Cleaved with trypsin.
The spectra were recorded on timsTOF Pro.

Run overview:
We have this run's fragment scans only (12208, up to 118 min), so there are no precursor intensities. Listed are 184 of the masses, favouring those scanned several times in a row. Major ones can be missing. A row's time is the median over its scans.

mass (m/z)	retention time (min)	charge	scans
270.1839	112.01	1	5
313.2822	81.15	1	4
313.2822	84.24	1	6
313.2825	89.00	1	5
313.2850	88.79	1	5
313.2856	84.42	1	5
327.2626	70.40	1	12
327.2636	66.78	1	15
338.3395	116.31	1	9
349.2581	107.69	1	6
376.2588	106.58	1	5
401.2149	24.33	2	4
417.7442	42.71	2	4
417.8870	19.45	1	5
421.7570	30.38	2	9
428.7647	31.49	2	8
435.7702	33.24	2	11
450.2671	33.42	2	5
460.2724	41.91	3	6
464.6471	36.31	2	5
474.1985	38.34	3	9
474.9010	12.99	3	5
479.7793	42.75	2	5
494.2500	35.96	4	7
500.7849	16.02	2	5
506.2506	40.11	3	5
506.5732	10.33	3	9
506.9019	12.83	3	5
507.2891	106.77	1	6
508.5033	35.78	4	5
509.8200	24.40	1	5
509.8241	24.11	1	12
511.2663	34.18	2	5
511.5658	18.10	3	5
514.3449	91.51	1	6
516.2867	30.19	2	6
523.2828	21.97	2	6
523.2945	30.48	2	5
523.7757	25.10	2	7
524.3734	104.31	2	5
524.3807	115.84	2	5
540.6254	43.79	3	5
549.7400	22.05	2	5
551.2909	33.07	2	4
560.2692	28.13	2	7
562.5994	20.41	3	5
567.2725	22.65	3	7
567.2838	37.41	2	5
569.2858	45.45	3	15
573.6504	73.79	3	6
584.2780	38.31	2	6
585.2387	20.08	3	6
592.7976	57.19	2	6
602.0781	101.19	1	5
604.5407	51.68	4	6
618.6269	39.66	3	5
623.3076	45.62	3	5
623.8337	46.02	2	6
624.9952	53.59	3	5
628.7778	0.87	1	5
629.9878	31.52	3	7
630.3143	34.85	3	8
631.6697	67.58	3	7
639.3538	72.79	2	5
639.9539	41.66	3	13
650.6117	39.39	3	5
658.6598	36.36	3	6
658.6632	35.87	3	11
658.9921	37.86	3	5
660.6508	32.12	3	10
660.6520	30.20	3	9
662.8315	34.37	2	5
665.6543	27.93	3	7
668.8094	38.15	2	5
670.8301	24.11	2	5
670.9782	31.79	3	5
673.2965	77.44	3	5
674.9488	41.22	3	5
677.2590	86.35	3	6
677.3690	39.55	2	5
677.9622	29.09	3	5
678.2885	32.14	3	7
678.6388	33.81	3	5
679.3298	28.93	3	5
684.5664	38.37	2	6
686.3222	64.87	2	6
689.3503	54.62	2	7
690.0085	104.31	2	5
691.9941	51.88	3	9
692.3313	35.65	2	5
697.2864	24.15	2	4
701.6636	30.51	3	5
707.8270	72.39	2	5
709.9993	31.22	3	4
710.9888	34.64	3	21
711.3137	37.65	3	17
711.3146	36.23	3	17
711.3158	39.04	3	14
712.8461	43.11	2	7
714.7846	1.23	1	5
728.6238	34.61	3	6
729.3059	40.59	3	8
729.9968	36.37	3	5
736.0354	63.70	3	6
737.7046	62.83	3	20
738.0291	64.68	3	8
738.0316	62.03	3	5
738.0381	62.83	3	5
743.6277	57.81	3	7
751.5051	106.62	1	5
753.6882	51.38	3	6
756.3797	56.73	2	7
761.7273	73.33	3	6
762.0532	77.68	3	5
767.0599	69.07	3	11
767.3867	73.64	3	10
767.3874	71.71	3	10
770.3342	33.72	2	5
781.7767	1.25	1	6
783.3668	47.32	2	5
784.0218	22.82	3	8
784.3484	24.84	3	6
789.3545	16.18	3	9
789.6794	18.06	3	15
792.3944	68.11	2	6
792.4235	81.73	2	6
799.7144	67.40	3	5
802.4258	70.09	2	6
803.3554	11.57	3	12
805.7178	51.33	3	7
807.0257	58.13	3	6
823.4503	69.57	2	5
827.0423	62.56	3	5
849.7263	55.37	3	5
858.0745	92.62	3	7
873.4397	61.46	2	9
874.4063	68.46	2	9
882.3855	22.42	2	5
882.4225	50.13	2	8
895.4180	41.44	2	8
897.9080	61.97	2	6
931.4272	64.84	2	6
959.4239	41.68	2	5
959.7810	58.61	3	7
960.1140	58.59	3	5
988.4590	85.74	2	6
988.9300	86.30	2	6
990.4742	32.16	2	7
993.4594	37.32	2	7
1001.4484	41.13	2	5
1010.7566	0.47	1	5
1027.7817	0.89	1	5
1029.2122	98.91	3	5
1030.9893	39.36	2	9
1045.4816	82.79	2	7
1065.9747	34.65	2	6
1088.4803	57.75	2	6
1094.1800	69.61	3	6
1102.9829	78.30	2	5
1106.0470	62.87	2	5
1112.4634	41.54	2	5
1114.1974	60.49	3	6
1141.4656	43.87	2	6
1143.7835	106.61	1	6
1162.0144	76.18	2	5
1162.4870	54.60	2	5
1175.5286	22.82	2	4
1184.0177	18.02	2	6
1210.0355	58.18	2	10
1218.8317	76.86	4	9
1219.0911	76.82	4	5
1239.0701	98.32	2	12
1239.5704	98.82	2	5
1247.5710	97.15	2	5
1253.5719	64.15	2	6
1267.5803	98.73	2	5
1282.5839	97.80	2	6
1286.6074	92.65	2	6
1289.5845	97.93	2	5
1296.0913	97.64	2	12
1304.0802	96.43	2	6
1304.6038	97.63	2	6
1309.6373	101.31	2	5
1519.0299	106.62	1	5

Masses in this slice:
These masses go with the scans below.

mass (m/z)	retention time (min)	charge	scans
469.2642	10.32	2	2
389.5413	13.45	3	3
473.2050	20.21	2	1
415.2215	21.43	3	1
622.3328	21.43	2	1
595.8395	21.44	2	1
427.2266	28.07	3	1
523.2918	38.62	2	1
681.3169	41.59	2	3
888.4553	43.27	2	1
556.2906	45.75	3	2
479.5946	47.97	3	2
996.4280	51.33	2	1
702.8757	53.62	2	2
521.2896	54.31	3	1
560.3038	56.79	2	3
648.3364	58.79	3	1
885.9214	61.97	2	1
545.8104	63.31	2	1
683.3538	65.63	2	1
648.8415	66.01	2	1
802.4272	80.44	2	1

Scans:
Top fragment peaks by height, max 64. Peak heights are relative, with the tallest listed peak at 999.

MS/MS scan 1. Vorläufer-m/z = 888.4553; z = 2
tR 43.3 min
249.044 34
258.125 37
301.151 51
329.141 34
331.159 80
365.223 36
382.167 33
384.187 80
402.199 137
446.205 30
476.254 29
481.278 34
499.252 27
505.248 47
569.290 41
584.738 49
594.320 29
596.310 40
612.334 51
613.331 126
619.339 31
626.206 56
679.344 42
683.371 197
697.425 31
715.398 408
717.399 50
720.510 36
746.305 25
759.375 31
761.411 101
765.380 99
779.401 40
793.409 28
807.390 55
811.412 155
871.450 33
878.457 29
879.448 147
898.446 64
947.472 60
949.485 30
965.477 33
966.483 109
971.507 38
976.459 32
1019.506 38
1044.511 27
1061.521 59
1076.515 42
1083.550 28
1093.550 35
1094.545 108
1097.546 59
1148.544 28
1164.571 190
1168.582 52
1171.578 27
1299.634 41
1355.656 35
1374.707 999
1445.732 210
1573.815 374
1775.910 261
Marked peaks: y12+ (1374.707), y6+ (715.398), y14+ (1573.815), parent+ (1775.910), b7+ (683.371), y10+ (1164.571), parent-H2O++ (879.448), b4+ (402.199), b4-H2O+ (384.187), b3+ (331.159), b9+ (898.446), y8-H2O+ (947.472), b10+ (1061.521), internal TQA (301.151), b6+ (612.334), y9-NH3+ (1076.515), y12-NH3++ (679.344), internal PLTEQ (569.290), y9+ (1093.550), y8+ (965.477), y7+ (878.457), b6-H2O+ (594.320), b8-H2O+ (793.409), b5+ (499.252), b10-NH3+ (1044.511)
Candidates:
1. TTQAPIAQSYPLTEQK (0.99)

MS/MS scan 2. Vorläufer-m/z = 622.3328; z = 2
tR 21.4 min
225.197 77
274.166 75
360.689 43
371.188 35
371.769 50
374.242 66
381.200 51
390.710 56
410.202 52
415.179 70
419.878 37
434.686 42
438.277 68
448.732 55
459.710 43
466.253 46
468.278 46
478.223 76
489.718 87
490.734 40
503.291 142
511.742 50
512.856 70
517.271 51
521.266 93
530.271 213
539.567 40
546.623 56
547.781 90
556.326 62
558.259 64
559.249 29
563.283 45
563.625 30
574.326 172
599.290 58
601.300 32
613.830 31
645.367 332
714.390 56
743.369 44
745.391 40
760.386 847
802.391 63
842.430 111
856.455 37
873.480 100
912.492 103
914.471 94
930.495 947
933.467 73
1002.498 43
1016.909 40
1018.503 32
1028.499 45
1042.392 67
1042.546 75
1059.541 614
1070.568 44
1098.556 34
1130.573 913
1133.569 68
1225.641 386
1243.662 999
Marked peaks: parent+ (1243.662), y9+ (930.495), y11+ (1130.573), y7+ (760.386), y10+ (1059.541), y6+ (645.367), y10++ (530.271), y5+ (574.326), y4+ (503.291), y9-H2O+ (912.492), y8+ (873.480), y10-H2O++ (521.266), internal EGLD (415.179), y3+ (374.242), y5-H2O+ (556.326), b6+ (599.290), y7-NH3+ (743.369), y8-NH3+ (856.455), b4+ (371.188), parent-NH3++ (613.830)
Candidates:
1. IAEGLDAAERAK (0.99)

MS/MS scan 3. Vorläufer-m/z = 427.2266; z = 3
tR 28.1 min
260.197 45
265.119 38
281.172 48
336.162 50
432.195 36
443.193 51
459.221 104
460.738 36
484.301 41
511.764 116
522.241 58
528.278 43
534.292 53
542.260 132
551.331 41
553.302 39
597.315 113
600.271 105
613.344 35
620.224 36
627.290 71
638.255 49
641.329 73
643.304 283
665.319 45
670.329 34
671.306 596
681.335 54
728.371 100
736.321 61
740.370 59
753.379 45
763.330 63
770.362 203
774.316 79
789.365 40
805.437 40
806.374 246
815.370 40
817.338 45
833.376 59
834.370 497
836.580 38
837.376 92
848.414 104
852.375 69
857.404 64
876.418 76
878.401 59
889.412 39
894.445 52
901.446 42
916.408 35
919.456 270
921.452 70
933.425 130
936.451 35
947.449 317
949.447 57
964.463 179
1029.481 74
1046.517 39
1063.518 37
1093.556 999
Marked peaks: y9+ (1093.556), y8++ (511.764), b7+ (728.371), b8+ (857.404), y5+ (681.335), y4-H2O+ (534.292), y2+ (260.197), b5+ (528.278)
Candidates:
1. SVANRAEEYLK (0.98)

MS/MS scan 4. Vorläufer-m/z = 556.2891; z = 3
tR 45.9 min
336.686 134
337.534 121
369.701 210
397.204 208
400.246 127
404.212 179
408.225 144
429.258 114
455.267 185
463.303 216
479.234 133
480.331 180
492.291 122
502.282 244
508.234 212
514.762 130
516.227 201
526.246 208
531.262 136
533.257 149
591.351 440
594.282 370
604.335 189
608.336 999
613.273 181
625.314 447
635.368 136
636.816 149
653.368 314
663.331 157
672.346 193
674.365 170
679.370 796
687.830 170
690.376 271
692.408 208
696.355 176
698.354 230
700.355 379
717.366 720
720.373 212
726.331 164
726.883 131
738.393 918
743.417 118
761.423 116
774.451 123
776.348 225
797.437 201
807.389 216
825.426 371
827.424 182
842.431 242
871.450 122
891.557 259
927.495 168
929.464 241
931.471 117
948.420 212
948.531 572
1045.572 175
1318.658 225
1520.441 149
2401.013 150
Marked peaks: y5+ (608.336), b6+ (738.393), y6+ (679.370), b5+ (591.351), b7+ (825.426), y10-NH3++ (594.282), y7+ (842.431), y8+ (929.464), b4+ (463.303), b6-H2O+ (720.373), b6++ (369.701), b7-H2O++ (404.212), internal IHLQ (492.291), b7-CH4SO+ (761.423)
Candidates:
1. VIHLQM[Oxidation]SYAYANLK (0.90)
Probable second peptide in the scan: VRVM[Oxidation]TNPLLVESYK/3 at m/z 555.63, with y3+ (397.204), y4+ (526.246), y5+ (625.314), b6+ (717.366), y8+ (948.531)

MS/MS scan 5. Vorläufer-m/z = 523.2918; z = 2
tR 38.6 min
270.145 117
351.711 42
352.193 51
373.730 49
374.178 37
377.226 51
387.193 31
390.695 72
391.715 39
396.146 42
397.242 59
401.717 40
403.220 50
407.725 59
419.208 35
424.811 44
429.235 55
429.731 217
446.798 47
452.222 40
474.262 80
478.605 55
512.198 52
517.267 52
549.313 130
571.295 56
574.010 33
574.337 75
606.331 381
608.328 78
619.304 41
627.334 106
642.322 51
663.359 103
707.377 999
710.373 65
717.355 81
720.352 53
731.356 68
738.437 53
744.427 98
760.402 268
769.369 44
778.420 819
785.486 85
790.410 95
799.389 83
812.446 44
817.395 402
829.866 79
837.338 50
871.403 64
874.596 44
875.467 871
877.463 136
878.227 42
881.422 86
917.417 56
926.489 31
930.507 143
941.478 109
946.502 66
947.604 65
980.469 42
Marked peaks: y6+ (707.377), y8+ (875.467), y7+ (778.420), y5+ (606.331), y7-H2O+ (760.402), y4+ (549.313), internal PAT (270.145), y9+ (946.502), y8-H2O++ (429.235)
Candidates:
1. VAPATGLFNR (0.99)

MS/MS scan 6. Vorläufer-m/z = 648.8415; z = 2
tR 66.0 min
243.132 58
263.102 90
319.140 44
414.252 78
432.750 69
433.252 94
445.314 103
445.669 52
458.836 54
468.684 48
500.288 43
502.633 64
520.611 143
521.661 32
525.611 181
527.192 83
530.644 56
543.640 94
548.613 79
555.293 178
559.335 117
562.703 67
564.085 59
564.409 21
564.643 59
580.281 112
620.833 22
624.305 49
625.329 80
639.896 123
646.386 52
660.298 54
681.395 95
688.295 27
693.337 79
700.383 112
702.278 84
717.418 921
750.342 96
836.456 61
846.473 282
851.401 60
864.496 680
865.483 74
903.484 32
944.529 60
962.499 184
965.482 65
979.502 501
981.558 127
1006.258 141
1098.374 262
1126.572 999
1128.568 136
Marked peaks: y10+ (1126.572), y7+ (717.418), y8+ (864.496), y9+ (979.502), y8-H2O+ (846.473), y9-NH3+ (962.499), y10-NH3++ (555.293), b5+ (580.281), y4+ (445.314), internal FD (263.102), y8++ (432.750), b9+ (965.482), y6+ (646.386)
Candidates:
1. GLFDFASNLGKK (0.99)

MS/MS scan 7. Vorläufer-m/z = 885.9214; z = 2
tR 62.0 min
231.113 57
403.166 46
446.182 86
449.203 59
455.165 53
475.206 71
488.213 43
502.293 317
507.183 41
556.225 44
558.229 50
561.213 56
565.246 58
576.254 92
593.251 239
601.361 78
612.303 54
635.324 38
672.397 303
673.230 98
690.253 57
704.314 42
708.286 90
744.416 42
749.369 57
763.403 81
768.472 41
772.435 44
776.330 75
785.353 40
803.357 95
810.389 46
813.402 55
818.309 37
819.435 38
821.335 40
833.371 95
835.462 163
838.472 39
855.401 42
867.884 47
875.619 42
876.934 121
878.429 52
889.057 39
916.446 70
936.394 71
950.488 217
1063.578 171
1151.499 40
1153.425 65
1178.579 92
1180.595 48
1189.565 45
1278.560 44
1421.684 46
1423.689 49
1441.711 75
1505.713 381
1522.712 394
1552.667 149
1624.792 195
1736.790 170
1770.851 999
Marked peaks: parent+ (1770.851), y13+ (1522.712), y13-NH3+ (1505.713), y4+ (502.293), y6+ (672.397), b5+ (593.251), y8+ (950.488), y9+ (1063.578), y7+ (835.462), parent-H2O++ (876.934), b7-H2O+ (803.357), y10+ (1178.579), b6+ (708.286), internal TTNE (446.182), y5+ (601.361), b8+ (936.394), internal DYAV (449.203), b2-H2O+ (231.113), y12+ (1421.684)
Candidates:
1. FTTNEDIDYAVNQIK (0.99)

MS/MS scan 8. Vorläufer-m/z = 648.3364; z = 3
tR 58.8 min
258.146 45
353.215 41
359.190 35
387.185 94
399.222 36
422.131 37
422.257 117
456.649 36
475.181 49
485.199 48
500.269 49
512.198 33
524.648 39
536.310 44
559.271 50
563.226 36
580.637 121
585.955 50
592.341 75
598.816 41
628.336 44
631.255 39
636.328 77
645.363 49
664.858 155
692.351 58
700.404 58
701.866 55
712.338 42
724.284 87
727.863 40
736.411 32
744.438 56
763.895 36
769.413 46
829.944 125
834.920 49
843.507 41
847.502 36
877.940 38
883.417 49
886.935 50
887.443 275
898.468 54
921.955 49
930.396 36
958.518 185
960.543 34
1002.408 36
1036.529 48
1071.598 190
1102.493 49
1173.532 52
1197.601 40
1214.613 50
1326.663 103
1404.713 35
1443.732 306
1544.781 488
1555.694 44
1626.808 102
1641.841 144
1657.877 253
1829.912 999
Marked peaks: y17+ (1829.912), y14+ (1544.781), y13+ (1443.732), y15+ (1657.877), y10+ (1071.598), y9+ (958.518), y12++ (664.858), y8++ (422.257), internal GDLT (387.185), y7+ (744.438), y16++ (886.935), b5+ (500.269), y6+ (645.363), a3+ (258.146), y6-NH3+ (628.336), y10++ (536.310), y8+ (843.507), b13++ (727.863), y16-H2O++ (877.940), y14-H2O++ (763.895), b4+ (399.222)
Candidates:
1. IGDLTDEQLDVVRGEVGK (0.99)

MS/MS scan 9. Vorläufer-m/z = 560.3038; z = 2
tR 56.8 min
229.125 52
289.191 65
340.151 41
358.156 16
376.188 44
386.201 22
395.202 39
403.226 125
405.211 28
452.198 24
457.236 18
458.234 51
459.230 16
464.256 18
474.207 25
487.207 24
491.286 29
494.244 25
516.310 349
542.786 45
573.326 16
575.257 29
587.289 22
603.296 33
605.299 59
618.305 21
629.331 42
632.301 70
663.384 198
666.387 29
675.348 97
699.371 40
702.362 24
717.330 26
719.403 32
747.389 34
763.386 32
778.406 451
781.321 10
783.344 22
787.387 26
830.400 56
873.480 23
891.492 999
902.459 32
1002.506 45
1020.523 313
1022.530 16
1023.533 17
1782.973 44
Marked peaks: y8+ (891.492), y7+ (778.406), y5+ (516.310), y9+ (1020.523), y6+ (663.384), y4+ (403.226), y3+ (289.191), y9-H2O+ (1002.506), internal IDF (376.188), b6-H2O+ (699.371), b8+ (902.459), y8-H2O+ (873.480), y4-NH3+ (386.201), b4+ (457.236)
Candidates:
1. VEIDFINAAK (0.99)

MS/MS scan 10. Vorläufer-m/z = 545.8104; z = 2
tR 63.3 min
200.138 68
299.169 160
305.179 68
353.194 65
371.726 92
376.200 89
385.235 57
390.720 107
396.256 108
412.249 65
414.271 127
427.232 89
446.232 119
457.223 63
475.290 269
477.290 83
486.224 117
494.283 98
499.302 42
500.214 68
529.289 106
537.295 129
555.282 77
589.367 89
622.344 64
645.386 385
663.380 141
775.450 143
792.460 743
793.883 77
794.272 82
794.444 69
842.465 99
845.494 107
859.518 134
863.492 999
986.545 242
Marked peaks: y7+ (863.492), y6+ (792.460), y5+ (645.386), b3+ (299.169), parent-NH3++ (537.295), b4+ (446.232), y7-H2O+ (845.494), a2+ (200.138)
Candidates:
1. VQAFKQIEK (0.90)

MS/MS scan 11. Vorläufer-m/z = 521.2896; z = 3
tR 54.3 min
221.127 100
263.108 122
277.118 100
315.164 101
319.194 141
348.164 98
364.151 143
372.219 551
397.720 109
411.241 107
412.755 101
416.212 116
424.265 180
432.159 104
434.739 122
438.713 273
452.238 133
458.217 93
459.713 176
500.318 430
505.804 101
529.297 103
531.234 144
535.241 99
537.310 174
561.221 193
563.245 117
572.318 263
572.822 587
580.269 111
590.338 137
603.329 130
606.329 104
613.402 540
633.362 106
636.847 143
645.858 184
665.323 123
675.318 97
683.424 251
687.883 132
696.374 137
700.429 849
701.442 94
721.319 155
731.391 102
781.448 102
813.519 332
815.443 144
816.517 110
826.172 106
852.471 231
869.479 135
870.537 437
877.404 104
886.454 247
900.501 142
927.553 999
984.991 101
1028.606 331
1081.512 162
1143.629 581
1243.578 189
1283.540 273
Marked peaks: y10+ (927.553), y7+ (700.429), y12+ (1143.629), y4+ (372.219), y6+ (613.402), y9+ (870.537), y5+ (500.318), y8+ (813.519), y11+ (1028.606), y12++ (572.318), y13++ (645.858), internal TFD (364.151), y13-H2O++ (636.847), y14++ (696.374), internal GGIS (315.164), y11-H2O++ (505.804)
Candidates:
1. GITFDTGGISLKPGAK (0.99)

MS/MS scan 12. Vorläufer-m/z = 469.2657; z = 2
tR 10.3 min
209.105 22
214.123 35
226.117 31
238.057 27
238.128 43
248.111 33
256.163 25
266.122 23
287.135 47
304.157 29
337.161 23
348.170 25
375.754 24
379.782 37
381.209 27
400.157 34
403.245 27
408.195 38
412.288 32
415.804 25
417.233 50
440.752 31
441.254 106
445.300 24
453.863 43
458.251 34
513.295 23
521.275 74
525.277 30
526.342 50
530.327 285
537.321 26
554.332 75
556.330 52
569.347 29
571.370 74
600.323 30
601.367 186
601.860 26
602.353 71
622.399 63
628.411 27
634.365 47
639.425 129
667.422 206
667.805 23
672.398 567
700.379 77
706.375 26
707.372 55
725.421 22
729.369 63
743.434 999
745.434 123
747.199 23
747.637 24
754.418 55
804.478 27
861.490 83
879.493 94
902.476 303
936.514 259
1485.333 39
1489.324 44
Marked peaks: y7+ (743.434), y6+ (672.398), y4+ (530.327), y5+ (601.367), b6+ (521.275), b7+ (634.365), y2-NH3+ (287.135), a3+ (238.128), b5+ (408.195), b3-H2O+ (248.111), y8++ (440.752), y2+ (304.157), internal AAL (256.163), b3+ (266.122), b4+ (337.161), y4-NH3+ (513.295), y7-H2O+ (725.421)
Candidates:
1. GHAAALIER (0.99)

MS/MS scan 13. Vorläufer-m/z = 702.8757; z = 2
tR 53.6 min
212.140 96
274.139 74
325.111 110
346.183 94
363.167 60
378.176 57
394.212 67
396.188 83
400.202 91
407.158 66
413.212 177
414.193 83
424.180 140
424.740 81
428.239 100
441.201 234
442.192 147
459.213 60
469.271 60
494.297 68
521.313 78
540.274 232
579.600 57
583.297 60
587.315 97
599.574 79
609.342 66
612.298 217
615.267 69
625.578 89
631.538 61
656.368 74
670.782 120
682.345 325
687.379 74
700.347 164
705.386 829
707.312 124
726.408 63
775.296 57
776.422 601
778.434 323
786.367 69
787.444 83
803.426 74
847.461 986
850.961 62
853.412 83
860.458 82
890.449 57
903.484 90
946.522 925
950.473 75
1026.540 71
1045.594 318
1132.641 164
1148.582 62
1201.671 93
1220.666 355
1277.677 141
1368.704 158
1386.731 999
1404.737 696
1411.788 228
Marked peaks: y9+ (847.461), y10+ (946.522), y7+ (705.386), parent+ (1404.737), y8+ (776.422), b8-H2O+ (682.345), y11+ (1045.594), b5-H2O+ (441.201), b6-H2O+ (540.274), b7-NH3+ (612.298), y12+ (1132.641), b8+ (700.347), b5-NH3+ (442.192), y13-H2O+ (1201.671), y5+ (521.313), y7-H2O+ (687.379), internal SSV (274.139), b5+ (459.213)
Candidates:
1. QGSSVVAAPSFLGGK (0.99)

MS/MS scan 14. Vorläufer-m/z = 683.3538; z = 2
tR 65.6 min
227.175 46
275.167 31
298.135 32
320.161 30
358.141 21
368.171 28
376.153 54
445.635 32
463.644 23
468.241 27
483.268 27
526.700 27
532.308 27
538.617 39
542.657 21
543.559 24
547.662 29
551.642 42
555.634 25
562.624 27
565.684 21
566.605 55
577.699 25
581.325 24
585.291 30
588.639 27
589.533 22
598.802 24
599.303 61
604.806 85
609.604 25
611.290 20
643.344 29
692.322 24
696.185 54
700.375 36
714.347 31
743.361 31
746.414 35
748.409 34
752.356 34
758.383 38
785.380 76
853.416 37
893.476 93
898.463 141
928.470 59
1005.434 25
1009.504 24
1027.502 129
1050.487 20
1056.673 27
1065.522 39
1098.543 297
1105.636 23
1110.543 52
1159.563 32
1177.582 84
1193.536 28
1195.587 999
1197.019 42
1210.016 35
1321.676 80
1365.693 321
Marked peaks: y11+ (1195.587), parent+ (1365.693), y10+ (1098.543), y8+ (898.463), y9+ (1027.502), y11-H2O+ (1177.582), y7+ (785.380), b8+ (928.470), internal PAE (298.135), y6+ (714.347), y3+ (275.167), y5+ (585.291), b4+ (468.241), b5+ (581.325), y9-H2O+ (1009.504)
Candidates:
1. [Carbamidomethyl]-LPAELAEFYGAK (0.90)

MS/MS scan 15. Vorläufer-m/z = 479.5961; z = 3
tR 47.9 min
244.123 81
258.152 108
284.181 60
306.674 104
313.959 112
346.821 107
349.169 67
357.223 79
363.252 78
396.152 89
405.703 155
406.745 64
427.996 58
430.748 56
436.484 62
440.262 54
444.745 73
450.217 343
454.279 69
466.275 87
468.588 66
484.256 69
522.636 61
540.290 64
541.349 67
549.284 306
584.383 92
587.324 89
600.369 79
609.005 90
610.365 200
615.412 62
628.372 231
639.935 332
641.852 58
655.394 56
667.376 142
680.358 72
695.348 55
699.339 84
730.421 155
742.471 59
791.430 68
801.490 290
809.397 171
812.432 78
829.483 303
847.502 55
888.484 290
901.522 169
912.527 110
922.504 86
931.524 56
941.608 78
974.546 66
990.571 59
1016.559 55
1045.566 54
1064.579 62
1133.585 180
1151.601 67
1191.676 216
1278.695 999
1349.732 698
Marked peaks: y11+ (1278.695), y12+ (1349.732), y4+ (450.217), y5+ (549.284), b8+ (888.484), b6+ (628.372), y10+ (1191.676), b6-H2O+ (610.365), y7+ (809.397), b5++ (258.152), y10-H2O++ (587.324), internal SIR (357.223), b8++ (444.745), y3+ (349.169)
Candidates:
1. SASIRIPYVTSDK (0.99)

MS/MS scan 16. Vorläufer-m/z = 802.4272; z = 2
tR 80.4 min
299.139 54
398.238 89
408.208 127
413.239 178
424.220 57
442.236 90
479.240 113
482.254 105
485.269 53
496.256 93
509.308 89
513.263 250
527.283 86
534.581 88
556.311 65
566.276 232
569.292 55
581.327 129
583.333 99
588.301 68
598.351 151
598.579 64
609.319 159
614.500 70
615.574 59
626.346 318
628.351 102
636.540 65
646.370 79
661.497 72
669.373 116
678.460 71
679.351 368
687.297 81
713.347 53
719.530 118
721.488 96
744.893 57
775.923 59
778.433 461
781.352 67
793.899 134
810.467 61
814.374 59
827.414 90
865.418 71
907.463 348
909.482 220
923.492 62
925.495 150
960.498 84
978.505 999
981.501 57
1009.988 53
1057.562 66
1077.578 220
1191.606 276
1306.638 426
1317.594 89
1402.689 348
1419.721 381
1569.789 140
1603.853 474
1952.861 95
Marked peaks: y10+ (978.505), parent+ (1603.853), y8+ (778.433), y13+ (1306.638), y14+ (1419.721), y7+ (679.351), y14-NH3+ (1402.689), y9+ (907.463), b6+ (626.346), y12+ (1191.606), y6+ (566.276), y11+ (1077.578), b4+ (413.239), b6-NH3+ (609.319), a6+ (598.351), b9+ (925.495), parent-NH3++ (793.899), y4+ (408.208), y5+ (479.240), b5+ (527.283), y10-H2O+ (960.498)
Candidates:
1. AILDNVAEVLSASSSK (0.99)

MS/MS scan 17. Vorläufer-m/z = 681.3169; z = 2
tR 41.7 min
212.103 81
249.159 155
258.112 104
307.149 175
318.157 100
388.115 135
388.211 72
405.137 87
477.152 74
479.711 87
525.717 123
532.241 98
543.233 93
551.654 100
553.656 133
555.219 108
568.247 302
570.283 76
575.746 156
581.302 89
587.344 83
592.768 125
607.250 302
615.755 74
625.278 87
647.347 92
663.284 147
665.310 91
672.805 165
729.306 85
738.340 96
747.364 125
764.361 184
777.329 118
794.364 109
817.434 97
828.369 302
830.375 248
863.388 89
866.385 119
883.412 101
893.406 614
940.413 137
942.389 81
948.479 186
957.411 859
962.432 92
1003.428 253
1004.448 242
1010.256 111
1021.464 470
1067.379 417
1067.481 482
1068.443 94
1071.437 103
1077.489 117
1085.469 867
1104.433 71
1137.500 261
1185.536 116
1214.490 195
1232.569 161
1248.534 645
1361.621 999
Marked peaks: parent+ (1361.621), y8+ (1085.469), y7+ (957.411), y9+ (1248.534), y8-H2O+ (1067.481), y8-CH4SO+ (1021.464), y6+ (828.369), y4+ (568.247), y2+ (307.149), parent-NH3++ (672.805), a2+ (249.159), b5-H2O+ (663.284), b6-NH3+ (777.329), b6+ (794.364), y8-NH3+ (1068.443), y8++ (543.233), y9-H2O++ (615.755)
Candidates:
1. IYQEM[Oxidation]INFC[Carbamidomethyl]K (0.99)

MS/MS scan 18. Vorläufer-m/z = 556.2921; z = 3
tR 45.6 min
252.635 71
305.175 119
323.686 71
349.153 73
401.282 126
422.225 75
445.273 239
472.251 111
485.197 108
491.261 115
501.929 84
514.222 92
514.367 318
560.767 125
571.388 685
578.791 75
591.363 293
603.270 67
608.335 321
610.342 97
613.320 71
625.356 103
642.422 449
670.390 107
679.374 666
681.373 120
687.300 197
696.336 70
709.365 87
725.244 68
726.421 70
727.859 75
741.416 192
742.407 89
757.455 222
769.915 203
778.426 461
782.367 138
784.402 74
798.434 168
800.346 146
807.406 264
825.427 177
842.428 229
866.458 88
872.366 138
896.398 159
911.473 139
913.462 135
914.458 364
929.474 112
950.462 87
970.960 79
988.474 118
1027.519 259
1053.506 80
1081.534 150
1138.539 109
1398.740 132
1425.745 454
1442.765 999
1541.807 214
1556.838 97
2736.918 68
Same precursor as scan 4 and at about the same time. Shared peaks include that scan's b5+, b7+, y5+, y6+, y7+ and y8+.
Marked peaks: y6+ (679.374), y5+ (608.335), b5+ (591.363), b7-H2O+ (807.406), y4+ (445.273), y7+ (842.428), b7+ (825.427), y8-H2O+ (911.473), b8+ (988.474), y8+ (929.474), y12++ (727.859), y13++ (784.402)
Candidates:
1. VIHLQM[Oxidation]SYAYANLK (0.99)

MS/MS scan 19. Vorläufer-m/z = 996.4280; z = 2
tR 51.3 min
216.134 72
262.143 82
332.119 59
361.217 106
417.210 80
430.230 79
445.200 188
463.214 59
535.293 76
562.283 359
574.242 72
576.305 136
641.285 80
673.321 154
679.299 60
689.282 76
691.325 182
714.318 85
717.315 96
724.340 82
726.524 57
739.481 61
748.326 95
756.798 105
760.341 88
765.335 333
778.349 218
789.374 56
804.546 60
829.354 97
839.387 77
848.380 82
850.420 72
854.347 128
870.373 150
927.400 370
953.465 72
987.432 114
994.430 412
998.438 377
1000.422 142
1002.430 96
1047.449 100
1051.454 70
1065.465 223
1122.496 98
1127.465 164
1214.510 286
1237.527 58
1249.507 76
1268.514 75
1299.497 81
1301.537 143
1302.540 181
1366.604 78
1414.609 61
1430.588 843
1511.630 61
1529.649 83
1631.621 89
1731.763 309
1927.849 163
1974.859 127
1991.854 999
Marked peaks: parent+ (1991.854), y13+ (1430.588), b9+ (994.430), y9+ (998.438), y8+ (927.400), b5+ (562.283), y14++ (765.335), y11+ (1214.510), b10+ (1065.465), b7+ (778.349), b4-H2O+ (445.200), b6+ (691.325), y12+ iso1 (1302.540), y10+ (1127.465), b6-H2O+ (673.321), y7+ (870.373), y12+ (1301.537), y5+ (576.305), parent-H2O++ (987.432), y3+ (361.217), b10-H2O+ (1047.449), b11+ (1122.496), b15+ (1631.621), b7-H2O+ (760.341), y14+ (1529.649), y14-H2O+ (1511.630), b4+ (463.214), b3-H2O+ (332.119)
Candidates:
1. DFSLVESSEAGM[Oxidation]M[Oxidation]SQVSR (0.99)

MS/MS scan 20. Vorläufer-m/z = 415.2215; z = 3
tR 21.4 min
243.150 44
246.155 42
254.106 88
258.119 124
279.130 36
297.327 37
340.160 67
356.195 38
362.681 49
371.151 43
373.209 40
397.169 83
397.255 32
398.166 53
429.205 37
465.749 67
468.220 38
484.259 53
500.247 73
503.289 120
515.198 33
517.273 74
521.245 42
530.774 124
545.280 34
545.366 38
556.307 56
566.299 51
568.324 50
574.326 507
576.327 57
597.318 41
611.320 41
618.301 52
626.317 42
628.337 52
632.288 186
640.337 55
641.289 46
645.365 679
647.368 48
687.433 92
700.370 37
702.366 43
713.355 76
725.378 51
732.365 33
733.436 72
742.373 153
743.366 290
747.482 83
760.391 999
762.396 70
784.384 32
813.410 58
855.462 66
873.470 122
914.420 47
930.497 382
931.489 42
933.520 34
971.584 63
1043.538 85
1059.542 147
The same neutral mass as scan 2, in a different charge state and at about the same time. Shared peaks include scan 2's y4+, y5+, y6+, y7+, y8+, y9+ and y10+.
Marked peaks: y7+ (760.391), y6+ (645.365), y5+ (574.326), y9+ (930.497), y7-NH3+ (743.366), y7-H2O+ (742.373), y10+ (1059.542), y8+ (873.470), y4+ (503.289), y9++ (465.749), y8-H2O+ (855.462), y5-H2O+ (556.307), y6-NH3+ (628.337)
Candidates:
1. IAEGLDAAERAK (0.99)

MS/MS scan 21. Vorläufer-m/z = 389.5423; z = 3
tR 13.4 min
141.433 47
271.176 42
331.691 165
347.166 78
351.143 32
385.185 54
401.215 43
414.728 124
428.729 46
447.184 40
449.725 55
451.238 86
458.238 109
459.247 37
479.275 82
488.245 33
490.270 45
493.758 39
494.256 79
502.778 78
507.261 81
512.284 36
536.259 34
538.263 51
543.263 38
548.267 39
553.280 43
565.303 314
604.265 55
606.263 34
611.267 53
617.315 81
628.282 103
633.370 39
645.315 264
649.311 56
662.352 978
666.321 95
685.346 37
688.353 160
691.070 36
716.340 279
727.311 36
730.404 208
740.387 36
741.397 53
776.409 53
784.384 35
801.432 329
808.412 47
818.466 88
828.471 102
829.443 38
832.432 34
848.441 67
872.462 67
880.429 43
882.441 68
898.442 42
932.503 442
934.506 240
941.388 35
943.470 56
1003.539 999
Marked peaks: y9+ (1003.539), y6+ (662.352), y8+ (932.503), y7-NH3+ (801.432), y5+ (565.303), b7+ (716.340), y6++ (331.691), a7+ (688.353), y8-NH3++ (458.238), y7+ (818.466), y7-NH3++ (401.215), y2-NH3+ (271.176), y9-NH3++ (493.758), b9-NH3++ (488.245)
Candidates:
1. YANRPGGYIR (0.95)

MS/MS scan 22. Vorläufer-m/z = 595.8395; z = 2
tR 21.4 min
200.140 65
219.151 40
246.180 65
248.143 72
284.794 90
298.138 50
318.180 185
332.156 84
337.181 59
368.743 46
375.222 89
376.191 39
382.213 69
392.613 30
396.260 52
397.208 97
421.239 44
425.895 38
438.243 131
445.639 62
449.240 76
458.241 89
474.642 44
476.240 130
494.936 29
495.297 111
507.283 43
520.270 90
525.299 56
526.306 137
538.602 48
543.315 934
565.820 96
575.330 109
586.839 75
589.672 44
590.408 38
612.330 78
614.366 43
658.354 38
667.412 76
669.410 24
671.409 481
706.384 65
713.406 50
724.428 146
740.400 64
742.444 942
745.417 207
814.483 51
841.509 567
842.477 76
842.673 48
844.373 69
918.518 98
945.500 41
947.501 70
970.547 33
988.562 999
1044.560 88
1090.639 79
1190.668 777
Marked peaks: y7+ (742.444), y5+ (543.315), parent+ (1190.668), y8+ (841.509), y6+ (671.409), b7+ (745.417), internal FVA (318.180), y7-H2O+ (724.428), internal PAEV (397.208), b5+ (520.270), y3+ (375.222), b10+ (1044.560), b3-H2O+ (332.156), b4+ (449.240), parent-H2O++ (586.839), internal AK (200.140), y2+ (246.180), y5-H2O+ (525.299), internal VAKP (396.260), internal PAE (298.138), a4+ (421.239), b9+ (945.500)
Candidates:
1. TTFVAKPAEVK (0.99)

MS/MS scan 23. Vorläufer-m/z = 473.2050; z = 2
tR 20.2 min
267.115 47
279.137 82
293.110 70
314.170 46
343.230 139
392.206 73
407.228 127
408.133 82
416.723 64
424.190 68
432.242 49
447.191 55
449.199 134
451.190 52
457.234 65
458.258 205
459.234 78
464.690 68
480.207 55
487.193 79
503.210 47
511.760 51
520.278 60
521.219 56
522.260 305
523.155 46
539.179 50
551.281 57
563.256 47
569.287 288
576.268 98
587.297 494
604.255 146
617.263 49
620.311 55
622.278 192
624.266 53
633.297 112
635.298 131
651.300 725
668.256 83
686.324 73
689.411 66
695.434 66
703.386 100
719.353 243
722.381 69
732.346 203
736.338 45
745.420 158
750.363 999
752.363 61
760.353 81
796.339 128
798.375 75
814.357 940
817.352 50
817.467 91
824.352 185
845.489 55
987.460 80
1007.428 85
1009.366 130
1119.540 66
Marked peaks: y6-CH4SO+ (750.363), y6+ (814.357), y5+ (651.300), y4+ (522.260), y4-CH4SO+ (458.258), y3-CH4SO+ (343.230), y6-H2O+ (796.339), y3+ (407.228), y5-H2O+ (633.297), parent-NH3++ (464.690), internal YEDL (521.219), b4+ (539.179), a2+ (267.115)
Candidates:
1. MYEDLM[Oxidation]K (0.95)

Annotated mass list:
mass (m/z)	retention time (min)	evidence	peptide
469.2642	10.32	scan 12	GHAAALIER
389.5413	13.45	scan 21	YANRPGGYIR
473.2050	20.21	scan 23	MYEDLM[Oxidation]K
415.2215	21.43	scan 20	IAEGLDAAERAK
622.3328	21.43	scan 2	IAEGLDAAERAK
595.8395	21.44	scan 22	TTFVAKPAEVK
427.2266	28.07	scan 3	SVANRAEEYLK
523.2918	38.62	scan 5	VAPATGLFNR
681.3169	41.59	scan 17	IYQEM[Oxidation]INFC[Carbamidomethyl]K
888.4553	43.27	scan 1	TTQAPIAQSYPLTEQK
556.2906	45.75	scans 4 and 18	VIHLQM[Oxidation]SYAYANLK
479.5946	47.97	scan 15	SASIRIPYVTSDK
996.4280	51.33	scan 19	DFSLVESSEAGM[Oxidation]M[Oxidation]SQVSR
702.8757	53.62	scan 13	QGSSVVAAPSFLGGK
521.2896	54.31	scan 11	GITFDTGGISLKPGAK
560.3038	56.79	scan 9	VEIDFINAAK
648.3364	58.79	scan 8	IGDLTDEQLDVVRGEVGK
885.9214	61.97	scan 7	FTTNEDIDYAVNQIK
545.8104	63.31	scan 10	VQAFKQIEK
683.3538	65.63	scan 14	[Carbamidomethyl]-LPAELAEFYGAK
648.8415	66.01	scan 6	GLFDFASNLGKK
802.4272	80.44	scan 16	AILDNVAEVLSASSSK